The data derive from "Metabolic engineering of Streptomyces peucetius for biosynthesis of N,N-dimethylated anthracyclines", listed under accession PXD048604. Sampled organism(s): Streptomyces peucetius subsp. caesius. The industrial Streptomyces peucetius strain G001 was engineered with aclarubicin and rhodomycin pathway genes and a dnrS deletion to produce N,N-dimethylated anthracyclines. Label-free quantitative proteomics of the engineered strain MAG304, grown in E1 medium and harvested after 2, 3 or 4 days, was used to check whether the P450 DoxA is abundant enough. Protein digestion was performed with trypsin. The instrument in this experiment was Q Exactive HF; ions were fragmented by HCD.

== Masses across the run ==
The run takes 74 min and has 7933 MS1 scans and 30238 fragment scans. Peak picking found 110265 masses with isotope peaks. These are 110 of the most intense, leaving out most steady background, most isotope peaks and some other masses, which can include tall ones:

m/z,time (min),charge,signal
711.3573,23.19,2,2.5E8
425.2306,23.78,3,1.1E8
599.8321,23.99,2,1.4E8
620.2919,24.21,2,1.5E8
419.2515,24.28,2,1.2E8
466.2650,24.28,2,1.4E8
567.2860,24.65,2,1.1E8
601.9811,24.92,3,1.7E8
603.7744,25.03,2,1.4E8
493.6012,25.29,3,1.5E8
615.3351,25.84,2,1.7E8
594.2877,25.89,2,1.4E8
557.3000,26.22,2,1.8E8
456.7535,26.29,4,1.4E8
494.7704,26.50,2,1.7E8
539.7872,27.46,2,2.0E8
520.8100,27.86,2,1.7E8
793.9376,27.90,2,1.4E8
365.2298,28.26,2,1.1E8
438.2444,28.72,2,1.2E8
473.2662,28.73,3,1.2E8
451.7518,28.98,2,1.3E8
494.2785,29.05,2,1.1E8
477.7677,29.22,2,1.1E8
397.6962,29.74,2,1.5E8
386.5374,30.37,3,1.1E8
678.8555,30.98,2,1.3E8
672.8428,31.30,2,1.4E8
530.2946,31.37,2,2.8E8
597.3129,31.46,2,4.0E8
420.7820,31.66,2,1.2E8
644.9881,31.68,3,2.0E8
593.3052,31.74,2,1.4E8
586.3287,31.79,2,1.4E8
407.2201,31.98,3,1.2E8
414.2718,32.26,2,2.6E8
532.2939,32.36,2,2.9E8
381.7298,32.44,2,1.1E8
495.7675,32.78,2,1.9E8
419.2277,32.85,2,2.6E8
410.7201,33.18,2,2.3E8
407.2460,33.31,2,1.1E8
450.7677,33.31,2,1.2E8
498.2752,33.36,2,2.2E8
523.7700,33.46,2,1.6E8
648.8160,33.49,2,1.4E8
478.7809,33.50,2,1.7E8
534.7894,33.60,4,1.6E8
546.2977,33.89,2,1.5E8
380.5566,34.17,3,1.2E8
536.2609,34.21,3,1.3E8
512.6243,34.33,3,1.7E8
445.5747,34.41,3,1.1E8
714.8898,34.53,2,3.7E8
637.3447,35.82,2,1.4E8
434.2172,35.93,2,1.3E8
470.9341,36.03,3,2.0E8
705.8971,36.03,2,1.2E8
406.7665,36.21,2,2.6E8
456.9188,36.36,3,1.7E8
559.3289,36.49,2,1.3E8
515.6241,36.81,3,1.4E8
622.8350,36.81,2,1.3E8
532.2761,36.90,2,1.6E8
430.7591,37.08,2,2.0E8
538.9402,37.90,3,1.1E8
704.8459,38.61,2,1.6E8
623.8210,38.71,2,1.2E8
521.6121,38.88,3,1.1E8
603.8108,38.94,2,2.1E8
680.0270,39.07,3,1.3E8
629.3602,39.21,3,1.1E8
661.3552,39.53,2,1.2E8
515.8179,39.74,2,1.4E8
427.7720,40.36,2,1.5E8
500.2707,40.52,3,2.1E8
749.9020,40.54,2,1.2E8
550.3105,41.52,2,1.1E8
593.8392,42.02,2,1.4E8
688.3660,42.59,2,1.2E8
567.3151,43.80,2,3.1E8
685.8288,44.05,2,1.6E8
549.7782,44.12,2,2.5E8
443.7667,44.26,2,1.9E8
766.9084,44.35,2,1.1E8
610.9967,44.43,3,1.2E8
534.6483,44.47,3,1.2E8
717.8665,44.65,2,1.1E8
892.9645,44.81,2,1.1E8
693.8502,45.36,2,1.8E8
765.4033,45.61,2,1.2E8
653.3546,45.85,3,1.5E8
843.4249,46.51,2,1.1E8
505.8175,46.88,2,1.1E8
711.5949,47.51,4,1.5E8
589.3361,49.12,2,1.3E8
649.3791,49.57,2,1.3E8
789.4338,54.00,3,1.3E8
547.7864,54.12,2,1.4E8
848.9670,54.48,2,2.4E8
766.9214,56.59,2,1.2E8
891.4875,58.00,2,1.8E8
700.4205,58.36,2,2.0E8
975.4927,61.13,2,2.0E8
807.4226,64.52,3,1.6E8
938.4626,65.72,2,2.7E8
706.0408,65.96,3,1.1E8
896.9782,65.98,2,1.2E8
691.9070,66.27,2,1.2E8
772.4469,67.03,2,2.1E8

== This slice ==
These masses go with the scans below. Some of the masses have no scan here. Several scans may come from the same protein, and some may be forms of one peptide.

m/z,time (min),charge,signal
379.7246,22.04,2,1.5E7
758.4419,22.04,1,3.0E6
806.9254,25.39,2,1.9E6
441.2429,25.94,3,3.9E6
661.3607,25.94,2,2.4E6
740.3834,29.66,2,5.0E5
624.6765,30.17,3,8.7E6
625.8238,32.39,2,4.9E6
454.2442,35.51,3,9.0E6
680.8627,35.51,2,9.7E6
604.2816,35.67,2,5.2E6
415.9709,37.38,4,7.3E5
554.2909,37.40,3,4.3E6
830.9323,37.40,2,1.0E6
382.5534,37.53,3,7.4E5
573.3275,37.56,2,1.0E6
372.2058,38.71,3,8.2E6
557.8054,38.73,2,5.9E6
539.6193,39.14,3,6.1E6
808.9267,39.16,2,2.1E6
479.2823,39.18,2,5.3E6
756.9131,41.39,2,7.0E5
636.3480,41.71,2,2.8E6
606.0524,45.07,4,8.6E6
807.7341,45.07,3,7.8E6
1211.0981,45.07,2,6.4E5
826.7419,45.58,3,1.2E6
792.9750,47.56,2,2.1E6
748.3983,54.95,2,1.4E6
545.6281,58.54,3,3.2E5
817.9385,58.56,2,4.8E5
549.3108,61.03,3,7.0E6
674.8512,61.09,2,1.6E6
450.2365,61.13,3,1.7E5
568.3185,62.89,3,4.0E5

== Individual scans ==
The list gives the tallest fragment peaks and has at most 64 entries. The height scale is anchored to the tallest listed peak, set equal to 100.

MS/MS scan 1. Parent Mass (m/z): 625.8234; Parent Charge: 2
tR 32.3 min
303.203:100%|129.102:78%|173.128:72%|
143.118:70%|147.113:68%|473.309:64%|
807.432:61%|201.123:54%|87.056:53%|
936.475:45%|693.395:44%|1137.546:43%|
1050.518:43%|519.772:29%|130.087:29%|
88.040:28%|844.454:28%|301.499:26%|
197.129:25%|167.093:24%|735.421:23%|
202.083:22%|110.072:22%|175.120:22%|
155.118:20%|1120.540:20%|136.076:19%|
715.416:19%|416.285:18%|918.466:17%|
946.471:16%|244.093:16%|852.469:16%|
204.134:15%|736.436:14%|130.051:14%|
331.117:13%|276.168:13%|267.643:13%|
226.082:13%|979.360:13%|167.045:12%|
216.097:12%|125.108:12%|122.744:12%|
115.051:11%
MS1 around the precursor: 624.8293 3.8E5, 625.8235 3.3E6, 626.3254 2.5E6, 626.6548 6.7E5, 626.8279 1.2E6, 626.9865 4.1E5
Labelled peaks: -
Call: unassigned

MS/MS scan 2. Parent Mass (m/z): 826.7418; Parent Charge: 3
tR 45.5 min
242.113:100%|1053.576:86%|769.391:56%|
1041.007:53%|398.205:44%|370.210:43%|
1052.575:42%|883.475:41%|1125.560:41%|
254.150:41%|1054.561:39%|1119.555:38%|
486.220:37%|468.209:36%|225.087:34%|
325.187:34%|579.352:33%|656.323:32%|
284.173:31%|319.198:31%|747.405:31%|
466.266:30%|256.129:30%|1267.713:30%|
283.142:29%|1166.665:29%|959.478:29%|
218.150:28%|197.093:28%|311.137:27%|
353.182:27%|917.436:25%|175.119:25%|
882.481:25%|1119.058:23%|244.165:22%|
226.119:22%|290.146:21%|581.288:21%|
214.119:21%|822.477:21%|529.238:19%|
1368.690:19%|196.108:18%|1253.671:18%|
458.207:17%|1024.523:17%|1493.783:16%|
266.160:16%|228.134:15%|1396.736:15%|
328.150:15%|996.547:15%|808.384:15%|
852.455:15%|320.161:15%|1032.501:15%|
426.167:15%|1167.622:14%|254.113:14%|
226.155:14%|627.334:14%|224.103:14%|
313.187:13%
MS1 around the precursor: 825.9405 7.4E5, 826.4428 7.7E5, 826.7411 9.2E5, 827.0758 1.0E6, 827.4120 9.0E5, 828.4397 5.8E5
Labelled peaks: 218.15 is y2 +AK, 319.20 is y3 +T, 466.27 is y4 +F, 579.35 is y5 +I, 822.48 is y7 +KD, 1024.52 is y9 +SD, 1125.56 is y10 +T, 1253.67 is y11 +K, 627.33 is y11++, 1368.69 is y12 +D, 959.48 is y17++, 1041.01 is y18++ +Y, 1119.06 is y20++ +GV, 242.11 is b2 +[Carbamidomethyl]-SP, 398.21 is b4 +GV, 1032.50 is y18-NH3++, 224.10 is b2-H2O, 214.12 is a2, 370.21 is a4, 254.15 is int(PGV), 320.16 is int(GVY), 426.17 is int(YFD), 1119.56 is y20++ M+1
Call: [Carbamidomethyl]-SPGVYFDSSIDKTSDKDIFTAK (0.60) / something else (0.40)

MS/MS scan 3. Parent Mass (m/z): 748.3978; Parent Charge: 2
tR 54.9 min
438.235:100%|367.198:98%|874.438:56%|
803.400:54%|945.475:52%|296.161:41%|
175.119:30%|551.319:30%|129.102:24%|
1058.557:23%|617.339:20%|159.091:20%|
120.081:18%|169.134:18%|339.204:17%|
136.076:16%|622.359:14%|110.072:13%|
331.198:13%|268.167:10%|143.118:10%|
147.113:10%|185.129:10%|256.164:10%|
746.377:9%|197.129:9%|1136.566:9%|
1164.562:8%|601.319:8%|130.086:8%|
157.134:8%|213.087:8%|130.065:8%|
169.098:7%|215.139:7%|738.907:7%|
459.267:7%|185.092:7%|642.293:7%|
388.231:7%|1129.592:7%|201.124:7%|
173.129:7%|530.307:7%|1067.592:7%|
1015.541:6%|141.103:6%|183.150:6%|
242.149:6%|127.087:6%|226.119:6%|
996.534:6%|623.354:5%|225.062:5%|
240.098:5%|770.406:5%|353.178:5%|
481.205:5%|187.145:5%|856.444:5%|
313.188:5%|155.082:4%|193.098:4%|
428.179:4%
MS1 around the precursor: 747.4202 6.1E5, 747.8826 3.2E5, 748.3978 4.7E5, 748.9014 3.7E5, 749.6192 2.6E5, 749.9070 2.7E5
Labelled peaks: 175.12 is y1 +R, 388.23 is y3 +NV, 459.27 is y4 +A, 530.31 is y5 +A, 617.34 is y6 +S, 746.38 is y7 +E, 803.40 is y8 +G, 874.44 is y9 +A, 945.48 is y10 +A, 1058.56 is y11 +L, 1129.59 is y12 +A, 296.16 is b3 +[Gln->pyro-Glu]-QAL, 367.20 is b4 +A, 438.24 is b5 +A, 551.32 is b6 +L, 622.36 is b7 +A, 155.08 is a2, 268.17 is a3, 339.20 is a4, 157.13 is int(AL-CO), 185.13 is int(AL), 256.16 is int(ALA), 313.19 is int(LAAG)
Call: [Gln->pyro-Glu]-QALAALAAGESAANVR (0.99)

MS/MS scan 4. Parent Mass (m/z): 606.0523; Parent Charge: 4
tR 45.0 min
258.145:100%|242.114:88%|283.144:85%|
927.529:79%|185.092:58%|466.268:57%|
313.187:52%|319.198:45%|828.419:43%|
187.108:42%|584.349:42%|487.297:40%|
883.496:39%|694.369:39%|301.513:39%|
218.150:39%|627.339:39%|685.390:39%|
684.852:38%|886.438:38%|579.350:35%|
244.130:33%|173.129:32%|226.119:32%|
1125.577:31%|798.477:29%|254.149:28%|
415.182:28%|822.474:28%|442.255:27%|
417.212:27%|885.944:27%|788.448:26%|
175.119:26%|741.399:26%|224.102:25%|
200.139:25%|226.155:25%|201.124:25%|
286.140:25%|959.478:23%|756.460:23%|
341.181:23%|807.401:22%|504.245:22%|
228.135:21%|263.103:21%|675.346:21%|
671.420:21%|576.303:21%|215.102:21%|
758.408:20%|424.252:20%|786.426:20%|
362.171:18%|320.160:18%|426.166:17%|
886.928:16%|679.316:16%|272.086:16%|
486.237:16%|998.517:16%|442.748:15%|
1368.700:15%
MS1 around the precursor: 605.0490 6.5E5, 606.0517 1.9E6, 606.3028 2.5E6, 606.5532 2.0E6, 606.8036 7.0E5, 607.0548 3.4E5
Labelled peaks: 218.15 is y2 +AK, 319.20 is y3 +T, 466.27 is y4 +F, 579.35 is y5 +I, 694.37 is y6 +D, 822.47 is y7 +K, 1125.58 is y10 +TSD, 627.34 is y11++ +K, 1368.70 is y12 +D, 684.85 is y12++, 741.40 is y13++ +I, 828.42 is y15++ +SS, 885.94 is y16++ +D, 959.48 is y17++ +F, 185.09 is b2 +SP, 242.11 is b3 +G, 341.18 is b4 +V, 504.25 is b5 +Y, 200.14 is y2-H2O, 201.12 is y2-NH3, 224.10 is b3-H2O, 486.24 is b5-H2O, 313.19 is a4, 254.15 is int(PGV), 320.16 is int(GVY), 417.21 is int(PGVY), 426.17 is int(YFD), 886.44 is y16++ M+1
Call: SPGVYFDSSIDKTSDKDIFTAK (0.99)

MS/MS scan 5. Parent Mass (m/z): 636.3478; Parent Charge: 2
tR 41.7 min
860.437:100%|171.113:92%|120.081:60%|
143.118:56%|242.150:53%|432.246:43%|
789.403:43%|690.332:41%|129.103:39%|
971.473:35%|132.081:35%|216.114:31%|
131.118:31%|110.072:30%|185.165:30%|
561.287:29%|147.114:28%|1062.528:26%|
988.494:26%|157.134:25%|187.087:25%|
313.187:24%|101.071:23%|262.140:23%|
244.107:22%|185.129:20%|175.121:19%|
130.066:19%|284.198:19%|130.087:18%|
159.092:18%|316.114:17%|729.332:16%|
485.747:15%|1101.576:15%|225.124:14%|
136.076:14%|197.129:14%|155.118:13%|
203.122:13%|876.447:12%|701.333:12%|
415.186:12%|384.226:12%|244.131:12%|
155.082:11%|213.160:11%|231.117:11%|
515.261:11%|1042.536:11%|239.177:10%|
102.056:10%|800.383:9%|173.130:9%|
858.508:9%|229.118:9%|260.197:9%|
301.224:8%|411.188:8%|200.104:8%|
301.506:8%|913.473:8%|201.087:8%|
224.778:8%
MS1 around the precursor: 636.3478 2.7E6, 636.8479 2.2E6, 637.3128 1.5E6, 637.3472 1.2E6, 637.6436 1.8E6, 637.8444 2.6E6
Labelled peaks: 147.11 is y1 +K, 262.14 is y2 +D, 432.25 is y4 +GL, 561.29 is y5 +E, 690.33 is y6 +E, 789.40 is y7 +V, 860.44 is y8 +A, 988.49 is y9 +Q, 1101.58 is y10 +L, 171.11 is b2 +VA, 284.20 is b3 +L, 129.10 is y1-H2O, 130.09 is y1-NH3, 244.13 is y2-H2O, 971.47 is y9-NH3, 485.75 is y9-H2O++, 143.12 is a2, 157.13 is int(AL-CO), 185.13 is int(AL), 200.10 is int(QA), 229.12 is int(VE), 242.15 is int(LQ), 313.19 is int(ALQ), 316.11 is int(EEG), 384.23 is int(ALQA), 415.19 is int(VEEG), 101.07 is Q immonium, 102.06 is E immonium
Call: VALQAVEEGLDK (0.99)

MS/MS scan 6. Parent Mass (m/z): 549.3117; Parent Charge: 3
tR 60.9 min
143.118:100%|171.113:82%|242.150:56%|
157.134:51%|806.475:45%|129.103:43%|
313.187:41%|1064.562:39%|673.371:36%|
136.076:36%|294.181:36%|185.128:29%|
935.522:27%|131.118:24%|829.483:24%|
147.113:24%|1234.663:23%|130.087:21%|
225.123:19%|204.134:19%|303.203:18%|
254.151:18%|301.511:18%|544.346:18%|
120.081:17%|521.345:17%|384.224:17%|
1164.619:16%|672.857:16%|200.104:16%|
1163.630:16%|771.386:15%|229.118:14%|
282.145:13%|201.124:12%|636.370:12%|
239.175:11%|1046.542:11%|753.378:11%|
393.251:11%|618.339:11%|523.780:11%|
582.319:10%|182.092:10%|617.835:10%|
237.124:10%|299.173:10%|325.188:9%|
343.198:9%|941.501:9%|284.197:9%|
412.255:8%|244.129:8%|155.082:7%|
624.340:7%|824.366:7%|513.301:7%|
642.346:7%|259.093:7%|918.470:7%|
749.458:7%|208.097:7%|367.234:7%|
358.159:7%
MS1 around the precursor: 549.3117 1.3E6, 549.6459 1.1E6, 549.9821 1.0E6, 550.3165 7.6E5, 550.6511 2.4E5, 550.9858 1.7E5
Compared with scan 5, the neutral mass is about 374.23 Da heavier. Shared peaks include that scan's b2, b3 and y1. Shifted by that mass: scan 5's y2 to 636.37 (y5 here), y4 to 806.48 (y7 here), y5 to 935.52 (y8 here), y6 to 1064.56 (y9 here), y7 to 1163.63 (y10 here).
Labelled peaks: 147.11 is y1 +K, 294.18 is y2 +F, 393.25 is y3 +V, 521.35 is y4 +K, 636.37 is y5 +D, 749.46 is y6 +L, 806.48 is y7 +G, 935.52 is y8 +E, 1064.56 is y9 +E, 1163.63 is y10 +V, 582.32 is y10++, 1234.66 is y11 +A, 617.84 is y11++, 171.11 is b2 +VA, 284.20 is b3 +L, 412.26 is b4 +Q, 129.10 is y1-H2O, 130.09 is y1-NH3, 1046.54 is y9-H2O, 523.78 is y9-H2O++, 672.86 is y12-H2O++, 618.34 is b12-H2O++, 143.12 is a2, 157.13 is int(AL-CO), 185.13 is int(AL), 200.10 is int(QA), 201.12 is int(VE-CO), 229.12 is int(VE), 242.15 is int(LQ), 244.13 is int(DK), 259.09 is int(EE), 299.17 is int(QAV), 313.19 is int(ALQ), 343.20 is int(DKV), 358.16 is int(VEE), 384.22 is int(ALQA), 120.08 is F immonium
Call: VALQAVEEGLDKVFK (0.99)

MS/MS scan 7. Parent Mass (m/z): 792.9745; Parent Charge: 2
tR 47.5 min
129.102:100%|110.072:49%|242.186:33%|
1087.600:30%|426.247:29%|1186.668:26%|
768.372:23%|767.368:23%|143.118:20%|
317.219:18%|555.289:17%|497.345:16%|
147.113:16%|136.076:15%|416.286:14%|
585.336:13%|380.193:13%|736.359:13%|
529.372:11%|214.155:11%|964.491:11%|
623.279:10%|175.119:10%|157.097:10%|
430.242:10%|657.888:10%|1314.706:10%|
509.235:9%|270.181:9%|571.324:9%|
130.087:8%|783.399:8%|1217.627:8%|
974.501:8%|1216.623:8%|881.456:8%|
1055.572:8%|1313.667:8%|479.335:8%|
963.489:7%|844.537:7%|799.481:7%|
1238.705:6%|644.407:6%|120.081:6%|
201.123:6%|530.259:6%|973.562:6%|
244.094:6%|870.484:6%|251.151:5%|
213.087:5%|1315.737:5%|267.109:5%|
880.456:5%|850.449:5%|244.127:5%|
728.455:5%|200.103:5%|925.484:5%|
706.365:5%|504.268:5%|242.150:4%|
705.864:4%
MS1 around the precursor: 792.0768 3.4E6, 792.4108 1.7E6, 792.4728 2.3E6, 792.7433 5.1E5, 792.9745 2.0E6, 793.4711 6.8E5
Labelled peaks: -
Call: unknown

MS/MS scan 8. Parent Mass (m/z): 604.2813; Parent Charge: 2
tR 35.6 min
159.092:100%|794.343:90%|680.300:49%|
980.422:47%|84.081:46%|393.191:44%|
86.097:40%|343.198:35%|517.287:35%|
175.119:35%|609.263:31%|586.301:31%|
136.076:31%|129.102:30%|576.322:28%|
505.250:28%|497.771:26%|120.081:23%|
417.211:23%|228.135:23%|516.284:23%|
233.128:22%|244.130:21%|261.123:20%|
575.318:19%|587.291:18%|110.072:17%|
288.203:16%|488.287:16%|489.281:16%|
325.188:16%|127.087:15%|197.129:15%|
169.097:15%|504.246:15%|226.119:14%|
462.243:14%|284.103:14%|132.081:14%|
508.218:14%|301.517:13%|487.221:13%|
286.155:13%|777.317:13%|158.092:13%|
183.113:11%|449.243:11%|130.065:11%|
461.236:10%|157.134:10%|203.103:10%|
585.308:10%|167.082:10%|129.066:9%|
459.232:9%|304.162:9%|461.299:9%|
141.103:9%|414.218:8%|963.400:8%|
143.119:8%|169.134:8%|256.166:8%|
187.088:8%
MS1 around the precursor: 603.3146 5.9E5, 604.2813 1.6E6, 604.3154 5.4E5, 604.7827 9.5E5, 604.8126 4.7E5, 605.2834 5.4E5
Labelled peaks: 175.12 is y1 +R, 393.19 is y3 +MS, 508.22 is y4 +D, 609.26 is y5 +T, 680.30 is y6 +A, 794.34 is y7 +N, 980.42 is y8 +W, 129.07 is b2 +GA, 228.14 is b3 +V, 414.22 is b4 +W, 158.09 is y1-NH3, 777.32 is y7-NH3, 963.40 is y8-NH3, 159.09 is W immonium
Call: GAVWNATDMSR (0.99)

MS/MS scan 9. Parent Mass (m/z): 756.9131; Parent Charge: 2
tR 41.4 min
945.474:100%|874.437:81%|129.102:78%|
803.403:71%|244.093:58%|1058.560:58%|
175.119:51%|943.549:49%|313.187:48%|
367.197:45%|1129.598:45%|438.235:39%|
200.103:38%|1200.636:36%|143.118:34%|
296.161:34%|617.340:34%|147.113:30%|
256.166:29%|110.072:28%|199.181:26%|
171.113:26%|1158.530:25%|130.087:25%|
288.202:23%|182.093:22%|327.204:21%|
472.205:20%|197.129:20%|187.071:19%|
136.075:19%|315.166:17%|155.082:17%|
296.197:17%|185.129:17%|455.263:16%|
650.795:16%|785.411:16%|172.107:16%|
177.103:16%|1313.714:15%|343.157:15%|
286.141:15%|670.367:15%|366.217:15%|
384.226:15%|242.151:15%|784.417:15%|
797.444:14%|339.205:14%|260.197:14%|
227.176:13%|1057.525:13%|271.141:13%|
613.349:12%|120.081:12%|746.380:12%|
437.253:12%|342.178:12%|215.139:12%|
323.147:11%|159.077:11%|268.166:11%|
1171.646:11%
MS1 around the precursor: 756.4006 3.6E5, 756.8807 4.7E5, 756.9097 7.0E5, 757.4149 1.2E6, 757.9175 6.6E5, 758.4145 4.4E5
Against scan 3, this peptide measures about 17.03 Da heavier. The peaks in common include that scan's y1, y6, y7, y8, y9, y10, y11 and y12. Shifted by that mass: that scan's b3 to 313.19, b4 to 384.23, b5 to 455.26.
Labelled peaks: 175.12 is y1 +R, 617.34 is y6, 746.38 is y7 +E, 803.40 is y8 +G, 874.44 is y9 +A, 945.47 is y10 +A, 1058.56 is y11 +L, 1129.60 is y12 +A, 1200.64 is y13 +A, 1313.71 is y14 +L, 200.10 is b2 +QA, 313.19 is b3 +L, 384.23 is b4 +A, 455.26 is b5 +A, 182.09 is b2-H2O, 296.16 is b3-NH3, 366.22 is b4-H2O, 367.20 is b4-NH3, 437.25 is b5-H2O, 438.24 is b5-NH3, 172.11 is a2, 159.08 is int(SA), 185.13 is int(AL), 187.07 is int(GE), 256.17 is int(ALA), 327.20 is int(ALAA)
Call: QALAALAAGESAANVR (0.99)

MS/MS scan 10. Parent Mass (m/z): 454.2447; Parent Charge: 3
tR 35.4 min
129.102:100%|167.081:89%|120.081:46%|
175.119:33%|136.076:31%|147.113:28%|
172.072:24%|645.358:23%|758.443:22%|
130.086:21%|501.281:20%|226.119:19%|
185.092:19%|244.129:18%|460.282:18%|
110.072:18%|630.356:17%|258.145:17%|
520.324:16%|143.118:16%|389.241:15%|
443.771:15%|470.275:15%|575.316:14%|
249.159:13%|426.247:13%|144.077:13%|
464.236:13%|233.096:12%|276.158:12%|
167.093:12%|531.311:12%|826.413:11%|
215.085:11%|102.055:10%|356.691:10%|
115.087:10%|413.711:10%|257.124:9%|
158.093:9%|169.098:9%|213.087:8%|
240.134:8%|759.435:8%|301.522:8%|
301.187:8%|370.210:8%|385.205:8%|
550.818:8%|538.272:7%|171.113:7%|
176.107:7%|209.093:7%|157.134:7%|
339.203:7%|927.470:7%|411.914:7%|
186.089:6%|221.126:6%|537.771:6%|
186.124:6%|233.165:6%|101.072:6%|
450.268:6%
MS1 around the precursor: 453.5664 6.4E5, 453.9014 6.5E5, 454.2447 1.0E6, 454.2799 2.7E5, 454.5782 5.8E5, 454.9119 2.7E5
Labelled peaks: 147.11 is y1 +K, 276.16 is y2 +E, 389.24 is y3 +L, 460.28 is y4 +A, 531.31 is y5 +A, 645.36 is y6 +N, 758.44 is y7 +I, 443.77 is y8++ +K, 501.28 is y9++ +D, 550.82 is y10++ +V, 129.10 is y1-H2O, 130.09 is y1-NH3, 258.15 is y2-H2O, 102.06 is a1, 233.10 is a2, 257.12 is int(NAA), 370.21 is int(INAA)
Call: EMVDKINAALEK (0.99)

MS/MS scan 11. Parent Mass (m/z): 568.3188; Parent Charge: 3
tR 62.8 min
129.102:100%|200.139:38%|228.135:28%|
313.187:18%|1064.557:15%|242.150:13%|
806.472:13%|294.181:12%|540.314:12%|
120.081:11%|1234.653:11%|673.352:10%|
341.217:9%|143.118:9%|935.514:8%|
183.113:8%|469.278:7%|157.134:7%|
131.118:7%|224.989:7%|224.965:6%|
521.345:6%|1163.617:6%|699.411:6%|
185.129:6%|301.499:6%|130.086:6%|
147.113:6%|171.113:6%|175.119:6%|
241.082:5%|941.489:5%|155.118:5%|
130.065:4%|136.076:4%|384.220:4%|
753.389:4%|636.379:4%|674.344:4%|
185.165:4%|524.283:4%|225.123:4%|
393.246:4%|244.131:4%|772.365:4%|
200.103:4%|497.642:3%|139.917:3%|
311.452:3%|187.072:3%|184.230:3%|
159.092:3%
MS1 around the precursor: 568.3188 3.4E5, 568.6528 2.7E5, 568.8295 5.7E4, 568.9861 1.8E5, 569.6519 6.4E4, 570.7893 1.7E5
Against scan 6, this peptide measures about 57.02 Da heavier. Recurring here: that scan's y3, y4, y5, y7, y8, y9, y10 and y11. Shifted by that mass: that scan's b2 to 228.14, b3 to 341.22, b4 to 469.28.
Labelled peaks: 147.11 is y1 +K, 294.18 is y2 +F, 393.25 is y3 +V, 521.35 is y4 +K, 636.38 is y5 +D, 806.47 is y7 +GL, 935.51 is y8 +E, 1064.56 is y9 +E, 1163.62 is y10 +V, 1234.65 is y11 +A, 228.14 is b2 +[Carbamidomethyl]-VA, 341.22 is b3 +L, 469.28 is b4 +Q, 540.31 is b5 +A, 130.09 is y1-NH3, 673.35 is y12-NH3++, 129.10 is a1, 200.14 is a2, 143.12 is int(AV-CO), 157.13 is int(AL-CO), 171.11 is int(AV), 185.13 is int(AL), 187.07 is int(EG), 200.10 is int(QA), 242.15 is int(LQ), 313.19 is int(ALQ), 120.08 is F immonium
Call: [Carbamidomethyl]-VALQAVEEGLDKVFK (0.70) / something else (0.30)

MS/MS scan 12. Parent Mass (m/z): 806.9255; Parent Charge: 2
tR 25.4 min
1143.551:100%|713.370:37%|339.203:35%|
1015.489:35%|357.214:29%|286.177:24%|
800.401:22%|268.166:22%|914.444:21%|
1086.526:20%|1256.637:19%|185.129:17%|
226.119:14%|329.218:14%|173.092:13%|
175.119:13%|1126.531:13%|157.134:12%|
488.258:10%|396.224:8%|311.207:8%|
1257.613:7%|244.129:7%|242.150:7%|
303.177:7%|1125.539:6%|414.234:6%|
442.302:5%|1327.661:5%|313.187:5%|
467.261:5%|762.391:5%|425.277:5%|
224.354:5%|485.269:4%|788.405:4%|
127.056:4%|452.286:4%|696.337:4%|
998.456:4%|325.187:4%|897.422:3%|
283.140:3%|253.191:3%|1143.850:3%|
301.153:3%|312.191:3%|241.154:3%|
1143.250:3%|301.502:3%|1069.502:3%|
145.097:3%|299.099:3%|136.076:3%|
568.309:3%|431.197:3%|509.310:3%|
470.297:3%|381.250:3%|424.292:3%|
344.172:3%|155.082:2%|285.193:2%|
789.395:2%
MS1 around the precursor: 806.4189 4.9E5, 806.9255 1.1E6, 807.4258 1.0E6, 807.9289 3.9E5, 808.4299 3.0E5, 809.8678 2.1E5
Labelled peaks: 175.12 is y1 +R, 303.18 is y2 +Q, 488.26 is y4 +GQ, 713.37 is y6 +PQ, 800.40 is y7 +S, 914.44 is y8 +N, 1015.49 is y9 +T, 1086.53 is y10 +A, 1143.55 is y11 +G, 1256.64 is y12 +I, 1327.66 is y13 +A, 185.13 is b2 +IA, 286.18 is b3 +T, 357.21 is b4 +A, 470.30 is b5 +I, 696.34 is y6-NH3, 897.42 is y8-NH3, 998.46 is y9-NH3, 1069.50 is y10-NH3, 1125.54 is y11-H2O, 1126.53 is y11-NH3, 268.17 is b3-H2O, 339.20 is b4-H2O, 452.29 is b5-H2O, 509.31 is b6-H2O, 157.13 is a2, 329.22 is a4, 442.30 is a5, 145.10 is int(AT-CO), 155.08 is int(AT-H2O), 173.09 is int(AT), 226.12 is int(PQ), 242.15 is int(AIG), 244.13 is int(ATA), 283.14 is int(PQG), 313.19 is int(AIGA)
Call: IATAIGATNSPQGQQR (0.99)

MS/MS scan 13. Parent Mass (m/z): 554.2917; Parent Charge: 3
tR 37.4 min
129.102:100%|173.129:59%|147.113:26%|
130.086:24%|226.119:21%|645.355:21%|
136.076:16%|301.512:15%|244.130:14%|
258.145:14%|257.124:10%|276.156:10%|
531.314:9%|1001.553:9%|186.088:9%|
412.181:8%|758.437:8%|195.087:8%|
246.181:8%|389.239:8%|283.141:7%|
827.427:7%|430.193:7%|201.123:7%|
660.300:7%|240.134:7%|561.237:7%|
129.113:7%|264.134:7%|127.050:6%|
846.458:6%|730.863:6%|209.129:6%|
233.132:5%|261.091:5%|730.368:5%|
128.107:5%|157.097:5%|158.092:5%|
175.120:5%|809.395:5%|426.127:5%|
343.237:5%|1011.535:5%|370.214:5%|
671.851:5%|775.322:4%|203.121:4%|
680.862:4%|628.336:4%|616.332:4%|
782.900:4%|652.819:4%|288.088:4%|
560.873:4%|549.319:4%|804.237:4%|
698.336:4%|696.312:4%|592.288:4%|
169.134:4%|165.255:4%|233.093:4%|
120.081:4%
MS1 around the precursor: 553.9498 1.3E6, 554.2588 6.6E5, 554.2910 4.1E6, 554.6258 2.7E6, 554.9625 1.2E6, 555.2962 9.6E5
Relative to scan 10, this peptide measures about 300.14 Da heavier. Shared peaks include scan 10's y1, y2, y3, y5, y6 and y7.
Labelled peaks: 147.11 is y1 +K, 276.16 is y2 +E, 389.24 is y3 +L, 531.31 is y5 +AA, 645.36 is y6 +N, 758.44 is y7 +I, 1001.55 is y9 +DK, 616.33 is y11++ +MV, 680.86 is y12++ +E, 430.19 is b4, 561.24 is b5 +M, 660.30 is b6 +V, 775.32 is b7 +D, 129.10 is y1-H2O, 130.09 is y1-NH3, 258.15 is y2-H2O, 628.34 is y6-NH3, 671.85 is y12-H2O++, 283.14 is b3-H2O, 412.18 is b4-H2O, 592.29 is b11-H2O++, 257.12 is int(NAA)
Call: GDKEMVDKINAALEK (0.99)

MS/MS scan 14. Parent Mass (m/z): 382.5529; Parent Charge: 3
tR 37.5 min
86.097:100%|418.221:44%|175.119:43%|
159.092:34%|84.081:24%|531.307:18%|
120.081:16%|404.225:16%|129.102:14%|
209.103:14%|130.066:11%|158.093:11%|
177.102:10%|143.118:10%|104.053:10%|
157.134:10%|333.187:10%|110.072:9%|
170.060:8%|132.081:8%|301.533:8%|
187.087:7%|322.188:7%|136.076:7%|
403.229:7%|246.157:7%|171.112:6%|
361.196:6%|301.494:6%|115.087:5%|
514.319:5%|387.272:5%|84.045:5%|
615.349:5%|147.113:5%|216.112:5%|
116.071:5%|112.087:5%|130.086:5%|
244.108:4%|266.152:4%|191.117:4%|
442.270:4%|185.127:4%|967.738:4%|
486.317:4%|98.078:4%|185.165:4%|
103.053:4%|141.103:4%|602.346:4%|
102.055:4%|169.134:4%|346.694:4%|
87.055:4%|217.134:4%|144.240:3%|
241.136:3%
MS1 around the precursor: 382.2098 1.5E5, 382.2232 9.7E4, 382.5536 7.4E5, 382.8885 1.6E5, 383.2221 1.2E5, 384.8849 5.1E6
Labelled peaks: 175.12 is y1 +R, 361.20 is y2 +W, 418.22 is y3 +G, 531.31 is y4 +L, 266.15 is y4++, 602.35 is y5 +A, 615.35 is b6, 158.09 is y1-NH3, 87.06 is a1, 143.12 is int(LG-CO), 157.13 is int(AL-CO), 171.11 is int(LG), 185.13 is int(AL), 216.11 is int(GW-CO), 244.11 is int(GW), 84.08 is K-NH3 immonium, 86.10 is L/I immonium, 112.09 is R-NH3 immonium, 159.09 is W immonium
Call: NKLSTALGWR (0.95)

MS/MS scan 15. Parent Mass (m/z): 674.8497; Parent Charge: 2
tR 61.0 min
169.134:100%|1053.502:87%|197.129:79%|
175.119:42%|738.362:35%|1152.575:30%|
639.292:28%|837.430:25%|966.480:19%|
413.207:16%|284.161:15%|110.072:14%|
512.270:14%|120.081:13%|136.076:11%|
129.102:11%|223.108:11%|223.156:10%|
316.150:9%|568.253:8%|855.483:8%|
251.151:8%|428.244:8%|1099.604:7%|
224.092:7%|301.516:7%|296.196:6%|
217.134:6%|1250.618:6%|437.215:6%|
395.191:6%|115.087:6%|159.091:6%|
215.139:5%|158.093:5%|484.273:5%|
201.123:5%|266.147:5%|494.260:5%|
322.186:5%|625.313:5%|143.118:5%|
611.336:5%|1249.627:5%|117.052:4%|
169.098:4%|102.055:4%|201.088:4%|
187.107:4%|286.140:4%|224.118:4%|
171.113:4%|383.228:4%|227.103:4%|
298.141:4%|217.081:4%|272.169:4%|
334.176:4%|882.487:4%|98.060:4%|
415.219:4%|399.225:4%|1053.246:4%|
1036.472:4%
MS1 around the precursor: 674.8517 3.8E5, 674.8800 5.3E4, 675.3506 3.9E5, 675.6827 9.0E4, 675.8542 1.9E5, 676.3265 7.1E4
Labelled peaks: 175.12 is y1 +R, 437.22 is y3 +FD, 568.25 is y4 +M, 639.29 is y5 +A, 738.36 is y6 +V, 837.43 is y7 +V, 966.48 is y8 +E, 1053.50 is y9 +S, 1152.58 is y10 +V, 1249.63 is y11 +P, 625.31 is y11++, 197.13 is b2 +VP, 296.20 is b3 +V, 383.23 is b4 +S, 512.27 is b5 +E, 611.34 is b6 +V, 158.09 is y1-NH3, 1036.47 is y9-NH3, 494.26 is b5-H2O, 169.13 is a2, 484.27 is a5, 143.12 is int(VA-CO), 169.10 is int(VS-H2O), 171.11 is int(VA), 187.11 is int(VS), 217.08 is int(SE), 284.16 is int(PVS), 298.14 is int(VSE-H2O), 316.15 is int(VSE), 399.23 is int(EVVA), 413.21 is int(PVSE), 415.22 is int(VSEV), 102.06 is E immonium, 120.08 is F immonium
Call: VPVSEVVAMFDR (0.99)

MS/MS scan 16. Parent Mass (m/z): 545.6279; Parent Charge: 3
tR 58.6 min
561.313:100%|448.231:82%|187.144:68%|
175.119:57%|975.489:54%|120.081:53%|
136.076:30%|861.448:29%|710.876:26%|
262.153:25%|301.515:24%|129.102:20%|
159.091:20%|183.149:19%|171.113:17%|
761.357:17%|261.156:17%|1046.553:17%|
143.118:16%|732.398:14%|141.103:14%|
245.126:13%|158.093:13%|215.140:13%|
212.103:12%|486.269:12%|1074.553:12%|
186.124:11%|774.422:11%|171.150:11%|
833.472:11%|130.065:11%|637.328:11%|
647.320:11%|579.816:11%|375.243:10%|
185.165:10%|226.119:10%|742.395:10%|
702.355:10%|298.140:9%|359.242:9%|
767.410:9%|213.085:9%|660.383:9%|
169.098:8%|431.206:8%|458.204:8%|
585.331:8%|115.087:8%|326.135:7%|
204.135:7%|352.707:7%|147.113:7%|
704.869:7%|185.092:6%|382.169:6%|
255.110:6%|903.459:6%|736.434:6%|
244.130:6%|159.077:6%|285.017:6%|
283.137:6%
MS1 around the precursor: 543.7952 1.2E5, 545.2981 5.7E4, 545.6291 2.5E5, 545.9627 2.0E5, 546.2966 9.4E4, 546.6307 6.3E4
Labelled peaks: 175.12 is y1 +R, 262.15 is y2 +S, 448.23 is y3 +W, 561.31 is y4 +L, 660.38 is y5 +V, 774.42 is y6 +N, 903.46 is y7 +E, 710.88 is y11++, 767.41 is y12++ +L, 215.14 is b2 +TL, 486.27 is b4 +DR, 585.33 is b5 +V, 732.40 is b6 +F, 861.45 is b7 +E, 975.49 is b8 +N, 1074.55 is b9 +V, 158.09 is y1-NH3, 245.13 is y2-NH3, 431.21 is y3-NH3, 702.36 is y11-NH3++, 187.14 is a2, 120.08 is F immonium, 159.09 is W immonium
Call: TLDRVFENVLWSR (0.99)

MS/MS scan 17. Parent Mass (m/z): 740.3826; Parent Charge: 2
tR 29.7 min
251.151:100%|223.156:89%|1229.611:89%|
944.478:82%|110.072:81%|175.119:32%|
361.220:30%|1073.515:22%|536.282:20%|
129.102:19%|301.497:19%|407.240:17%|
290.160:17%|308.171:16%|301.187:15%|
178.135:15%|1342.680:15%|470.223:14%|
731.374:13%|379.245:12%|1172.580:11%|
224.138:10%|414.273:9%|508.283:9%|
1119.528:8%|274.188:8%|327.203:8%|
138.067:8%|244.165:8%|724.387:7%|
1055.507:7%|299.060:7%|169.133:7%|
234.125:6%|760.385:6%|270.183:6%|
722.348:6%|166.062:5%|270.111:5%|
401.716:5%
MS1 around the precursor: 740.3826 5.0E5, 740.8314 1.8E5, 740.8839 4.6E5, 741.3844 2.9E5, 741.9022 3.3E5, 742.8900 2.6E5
Labelled peaks: 175.12 is y1 +R, 361.22 is y3 +VS, 760.39 is y8, 944.48 is y10 +PS, 1073.52 is y11 +E, 1172.58 is y12 +V, 1229.61 is y13 +G, 1342.68 is y14 +L, 251.15 is b2 +HL, 308.17 is b3 +G, 407.24 is b4 +V, 536.28 is b5 +E, 1119.53 is b12, 1055.51 is y11-H2O, 290.16 is b3-H2O, 223.16 is a2, 379.25 is a4, 508.28 is a5, 731.37 is p-H2O++, 270.18 is int(LGV), 110.07 is H immonium
Call: HLGVEPSGGVADVSR (0.99)

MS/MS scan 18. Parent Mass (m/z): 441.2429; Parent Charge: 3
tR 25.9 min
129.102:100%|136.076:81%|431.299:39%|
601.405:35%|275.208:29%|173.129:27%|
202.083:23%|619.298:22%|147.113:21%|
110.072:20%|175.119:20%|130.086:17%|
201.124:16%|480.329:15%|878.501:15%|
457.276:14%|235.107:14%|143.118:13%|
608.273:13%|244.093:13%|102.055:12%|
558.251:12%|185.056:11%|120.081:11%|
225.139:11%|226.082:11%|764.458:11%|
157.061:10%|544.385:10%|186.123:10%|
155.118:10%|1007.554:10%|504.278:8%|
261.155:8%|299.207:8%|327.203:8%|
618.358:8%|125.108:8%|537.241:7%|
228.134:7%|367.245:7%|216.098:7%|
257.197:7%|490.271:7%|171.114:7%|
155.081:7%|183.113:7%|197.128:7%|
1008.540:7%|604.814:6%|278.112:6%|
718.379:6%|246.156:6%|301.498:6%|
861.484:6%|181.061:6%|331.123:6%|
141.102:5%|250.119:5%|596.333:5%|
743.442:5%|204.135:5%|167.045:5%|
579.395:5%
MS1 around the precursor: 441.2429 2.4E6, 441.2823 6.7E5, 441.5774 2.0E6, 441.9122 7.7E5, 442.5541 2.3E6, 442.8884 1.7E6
Labelled peaks: 147.11 is y1 +K, 275.21 is y2 +K, 431.30 is y4 +GV, 544.39 is y5 +I, 601.41 is y6 +G, 764.46 is y7 +Y, 878.50 is y8 +N, 1007.55 is y9 +E, 504.28 is y9++, 604.81 is y11++ +SN, 201.12 is b2 +LS, 558.25 is b5 +NEN, 129.10 is y1-H2O, 130.09 is y1-NH3, 257.20 is y2-H2O, 861.48 is y8-NH3, 183.11 is b2-H2O, 173.13 is a2, 228.13 is int(GIG), 327.20 is int(GIGV), 331.12 is int(SNE), 102.06 is E immonium, 136.08 is Y immonium
Call: LSNENYGIGVKK (0.99)

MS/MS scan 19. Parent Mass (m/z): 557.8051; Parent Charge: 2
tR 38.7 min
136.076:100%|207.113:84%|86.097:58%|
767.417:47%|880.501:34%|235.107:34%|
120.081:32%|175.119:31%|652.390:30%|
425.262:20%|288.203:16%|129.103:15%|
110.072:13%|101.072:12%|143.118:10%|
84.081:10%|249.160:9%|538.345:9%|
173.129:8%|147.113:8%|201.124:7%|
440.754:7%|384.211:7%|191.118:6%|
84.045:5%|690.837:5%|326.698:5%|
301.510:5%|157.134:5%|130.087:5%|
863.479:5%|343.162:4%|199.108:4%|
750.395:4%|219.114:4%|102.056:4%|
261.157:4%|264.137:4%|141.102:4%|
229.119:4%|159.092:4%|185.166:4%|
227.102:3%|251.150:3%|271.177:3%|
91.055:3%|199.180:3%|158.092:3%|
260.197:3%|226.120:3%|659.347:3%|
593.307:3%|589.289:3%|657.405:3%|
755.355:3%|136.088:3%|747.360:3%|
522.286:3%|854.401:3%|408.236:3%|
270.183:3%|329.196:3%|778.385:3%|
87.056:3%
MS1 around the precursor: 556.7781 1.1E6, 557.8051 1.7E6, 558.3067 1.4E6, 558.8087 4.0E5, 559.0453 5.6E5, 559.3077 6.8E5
Labelled peaks: 175.12 is y1 +R, 288.20 is y2 +I, 425.26 is y3 +H, 538.35 is y4 +L, 652.39 is y5 +N, 326.70 is y5++, 767.42 is y6 +D, 384.21 is y6++, 880.50 is y7 +L, 440.75 is y7++, 522.29 is y8++ +Y, 235.11 is b2 +AY, 158.09 is y1-NH3, 271.18 is y2-NH3, 408.24 is y3-NH3, 750.40 is y6-NH3, 863.48 is y7-NH3, 207.11 is a2, 201.12 is int(LD-CO), 229.12 is int(LD), 251.15 is int(LH), 343.16 is int(LDN), 86.10 is L/I immonium, 87.06 is N immonium, 110.07 is H immonium, 136.08 is Y immonium
Call: AYLDNLHIR (0.99)

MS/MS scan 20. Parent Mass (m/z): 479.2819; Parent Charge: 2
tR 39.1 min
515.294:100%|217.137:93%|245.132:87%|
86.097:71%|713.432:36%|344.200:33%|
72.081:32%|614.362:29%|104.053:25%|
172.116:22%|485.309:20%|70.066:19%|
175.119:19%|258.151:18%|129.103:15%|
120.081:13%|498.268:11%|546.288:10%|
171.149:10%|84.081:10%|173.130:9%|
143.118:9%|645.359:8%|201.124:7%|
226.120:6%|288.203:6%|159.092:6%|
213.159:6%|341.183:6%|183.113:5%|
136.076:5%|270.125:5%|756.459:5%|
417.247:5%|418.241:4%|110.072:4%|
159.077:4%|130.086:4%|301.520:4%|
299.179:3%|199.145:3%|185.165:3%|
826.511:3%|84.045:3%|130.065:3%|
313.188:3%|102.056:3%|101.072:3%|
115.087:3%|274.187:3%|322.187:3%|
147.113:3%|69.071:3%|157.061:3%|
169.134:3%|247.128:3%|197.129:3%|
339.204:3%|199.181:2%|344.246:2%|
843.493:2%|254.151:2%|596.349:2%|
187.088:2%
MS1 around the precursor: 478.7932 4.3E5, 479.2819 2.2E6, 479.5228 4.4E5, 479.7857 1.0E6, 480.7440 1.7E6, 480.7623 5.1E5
Labelled peaks: 175.12 is y1 +R, 274.19 is y2 +V, 418.24 is y4 +GS, 515.29 is y5 +P, 258.15 is y5++, 614.36 is y6 +V, 713.43 is y7 +V, 826.51 is y8 +L, 245.13 is b2 +ML, 344.20 is b3 +V, 498.27 is y5-NH3, 596.35 is y6-H2O, 217.14 is a2, 169.13 is int(VP-CO), 171.15 is int(VV-CO), 185.17 is int(LV-CO), 197.13 is int(VP), 199.15 is int(VV), 213.16 is int(LV), 254.15 is int(VPG), 341.18 is int(VPGS), 70.07 is P immonium, 72.08 is V immonium, 86.10 is L/I immonium, 104.05 is M immonium
Call: MLVVPGSVR (0.99)

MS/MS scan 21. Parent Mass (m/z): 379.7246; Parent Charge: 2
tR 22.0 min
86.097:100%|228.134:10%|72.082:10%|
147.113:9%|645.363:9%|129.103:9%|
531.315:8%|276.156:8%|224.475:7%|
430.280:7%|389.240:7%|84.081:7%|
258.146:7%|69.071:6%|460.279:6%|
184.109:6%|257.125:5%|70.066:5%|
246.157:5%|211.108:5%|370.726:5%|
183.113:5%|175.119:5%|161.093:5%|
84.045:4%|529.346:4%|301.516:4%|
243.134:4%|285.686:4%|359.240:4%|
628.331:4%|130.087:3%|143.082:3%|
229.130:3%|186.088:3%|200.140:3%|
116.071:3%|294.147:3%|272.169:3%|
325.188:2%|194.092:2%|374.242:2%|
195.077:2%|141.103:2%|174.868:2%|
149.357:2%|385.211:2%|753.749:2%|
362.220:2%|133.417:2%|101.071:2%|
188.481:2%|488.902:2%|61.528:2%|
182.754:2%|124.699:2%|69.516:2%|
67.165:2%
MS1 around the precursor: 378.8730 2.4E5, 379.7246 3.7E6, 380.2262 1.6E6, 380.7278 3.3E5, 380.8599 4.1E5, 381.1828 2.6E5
Relative to scan 10, the neutral mass is about 602.28 Da lighter. Shared peaks include scan 10's y1, y2, y3, y4, y5 and y6.
Labelled peaks: 147.11 is y1 +K, 276.16 is y2 +E, 389.24 is y3 +L, 460.28 is y4 +A, 531.32 is y5 +A, 645.36 is y6 +N, 228.13 is b2 +IN, 129.10 is y1-H2O, 130.09 is y1-NH3, 258.15 is y2-H2O, 628.33 is y6-NH3, 211.11 is b2-NH3, 200.14 is a2, 143.08 is int(AA), 186.09 is int(NA), 243.13 is int(LE), 257.13 is int(NAA), 385.21 is int(AALE), 84.05 is E-H2O immonium, 84.08 is K-NH3 immonium, 86.10 is L/I immonium
Call: INAALEK (0.99)

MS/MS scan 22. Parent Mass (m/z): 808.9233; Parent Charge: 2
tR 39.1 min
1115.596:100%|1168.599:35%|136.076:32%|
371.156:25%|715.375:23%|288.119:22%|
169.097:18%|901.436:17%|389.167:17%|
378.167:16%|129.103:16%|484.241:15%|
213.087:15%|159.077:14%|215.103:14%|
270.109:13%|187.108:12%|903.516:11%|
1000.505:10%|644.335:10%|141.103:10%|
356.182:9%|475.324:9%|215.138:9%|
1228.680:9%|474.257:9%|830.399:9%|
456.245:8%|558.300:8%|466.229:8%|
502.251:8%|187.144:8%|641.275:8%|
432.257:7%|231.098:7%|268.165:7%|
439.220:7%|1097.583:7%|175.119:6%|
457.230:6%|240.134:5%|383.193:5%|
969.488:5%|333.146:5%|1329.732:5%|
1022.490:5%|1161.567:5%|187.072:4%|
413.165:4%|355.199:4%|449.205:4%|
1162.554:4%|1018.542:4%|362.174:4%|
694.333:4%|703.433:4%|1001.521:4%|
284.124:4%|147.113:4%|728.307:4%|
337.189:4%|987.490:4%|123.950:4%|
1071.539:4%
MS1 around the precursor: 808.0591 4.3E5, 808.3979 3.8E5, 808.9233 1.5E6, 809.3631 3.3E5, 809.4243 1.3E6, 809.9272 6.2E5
Labelled peaks: 147.11 is y1 +K, 475.32 is y4 +SLK, 703.43 is y6 +LD, 903.52 is y8 +AE, 1018.54 is y9 +D, 1115.60 is y10 +P, 558.30 is y10++, 1228.68 is y11 +L, 1329.73 is y12 +T, 159.08 is b2 +TG, 288.12 is b3 +E, 389.17 is b4 +T, 502.25 is b5 +L, 129.10 is y1-H2O, 1001.52 is y9-NH3, 1097.58 is y10-H2O, 270.11 is b3-H2O, 371.16 is b4-H2O, 484.24 is b5-H2O, 474.26 is a5, 284.12 is int(PDA), 413.17 is int(PDAE), 641.28 is int(PDAELD)
Call: TGETLPDAELDSLKK (0.99)

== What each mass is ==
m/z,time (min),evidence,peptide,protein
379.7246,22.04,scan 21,INAALEK,Glutamate ABC transporter substrate-binding protein (A0ABY6ICR7)
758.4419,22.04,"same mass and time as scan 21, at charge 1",INAALEK,Glutamate ABC transporter substrate-binding protein (A0ABY6ICR7)
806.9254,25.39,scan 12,IATAIGATNSPQGQQR,-
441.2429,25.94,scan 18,LSNENYGIGVKK,Glutamate ABC transporter substrate-binding protein (A0ABY6ICR7)
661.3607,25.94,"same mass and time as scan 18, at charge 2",LSNENYGIGVKK,Glutamate ABC transporter substrate-binding protein (A0ABY6ICR7)
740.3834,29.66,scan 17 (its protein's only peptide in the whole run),HLGVEPSGGVADVSR,dnrX (rests on one peptide)
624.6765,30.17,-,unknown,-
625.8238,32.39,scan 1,unknown,-
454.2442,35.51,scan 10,EMVDKINAALEK,Glutamate ABC transporter substrate-binding protein (A0ABY6ICR7)
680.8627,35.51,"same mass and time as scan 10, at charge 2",EMVDKINAALEK,Glutamate ABC transporter substrate-binding protein (A0ABY6ICR7)
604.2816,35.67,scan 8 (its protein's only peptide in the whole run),GAVWNATDMSR,Uncharacterized protein (A0ABY6IAD1) (rests on one peptide)
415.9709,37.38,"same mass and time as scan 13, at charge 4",GDKEMVDKINAALEK,Glutamate ABC transporter substrate-binding protein (A0ABY6ICR7)
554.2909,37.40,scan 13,GDKEMVDKINAALEK,Glutamate ABC transporter substrate-binding protein (A0ABY6ICR7)
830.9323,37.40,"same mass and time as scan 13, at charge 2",GDKEMVDKINAALEK,Glutamate ABC transporter substrate-binding protein (A0ABY6ICR7)
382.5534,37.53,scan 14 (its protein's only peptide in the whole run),NKLSTALGWR,AIM24 family protein (A0ABY6IBT3) (rests on one peptide)
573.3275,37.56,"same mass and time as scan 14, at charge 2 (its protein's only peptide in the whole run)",NKLSTALGWR,AIM24 family protein (A0ABY6IBT3) (rests on one peptide)
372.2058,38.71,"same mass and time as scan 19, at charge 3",AYLDNLHIR,-
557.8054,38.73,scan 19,AYLDNLHIR,-
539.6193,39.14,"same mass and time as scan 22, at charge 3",TGETLPDAELDSLKK,-
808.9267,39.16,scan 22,TGETLPDAELDSLKK,-
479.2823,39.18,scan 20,MLVVPGSVR,leuC
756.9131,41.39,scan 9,QALAALAAGESAANVR,-
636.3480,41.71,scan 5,VALQAVEEGLDK,leuC
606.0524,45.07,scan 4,SPGVYFDSSIDKTSDKDIFTAK,-
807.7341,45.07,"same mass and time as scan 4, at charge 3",SPGVYFDSSIDKTSDKDIFTAK,-
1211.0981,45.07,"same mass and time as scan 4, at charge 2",SPGVYFDSSIDKTSDKDIFTAK,-
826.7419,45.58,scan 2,[Carbamidomethyl]-SPGVYFDSSIDKTSDKDIFTAK (uncertain),-
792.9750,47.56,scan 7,unknown,-
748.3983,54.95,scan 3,[Gln->pyro-Glu]-QALAALAAGESAANVR,-
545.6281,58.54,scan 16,TLDRVFENVLWSR,-
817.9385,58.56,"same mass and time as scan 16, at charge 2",TLDRVFENVLWSR,-
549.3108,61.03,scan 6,VALQAVEEGLDKVFK,leuC
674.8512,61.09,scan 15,VPVSEVVAMFDR,-
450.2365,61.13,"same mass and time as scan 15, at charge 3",VPVSEVVAMFDR,-
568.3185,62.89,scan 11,[Carbamidomethyl]-VALQAVEEGLDKVFK (uncertain),"leuC, if the peptide is right"

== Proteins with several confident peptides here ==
- Scans 5, 6 and 20: 3 peptides of 3-isopropylmalate dehydratase large subunit (leuC, A0ABY6ICB7). These scans cover residues 373-396 of its 474 residues. Scan 11 may belong here too.
- Scans 10, 13, 18 and 21: 4 peptides of Glutamate ABC transporter substrate-binding protein (OGH68_27325, A0ABY6ICR7). These scans cover residues 221-247 of its 280 residues.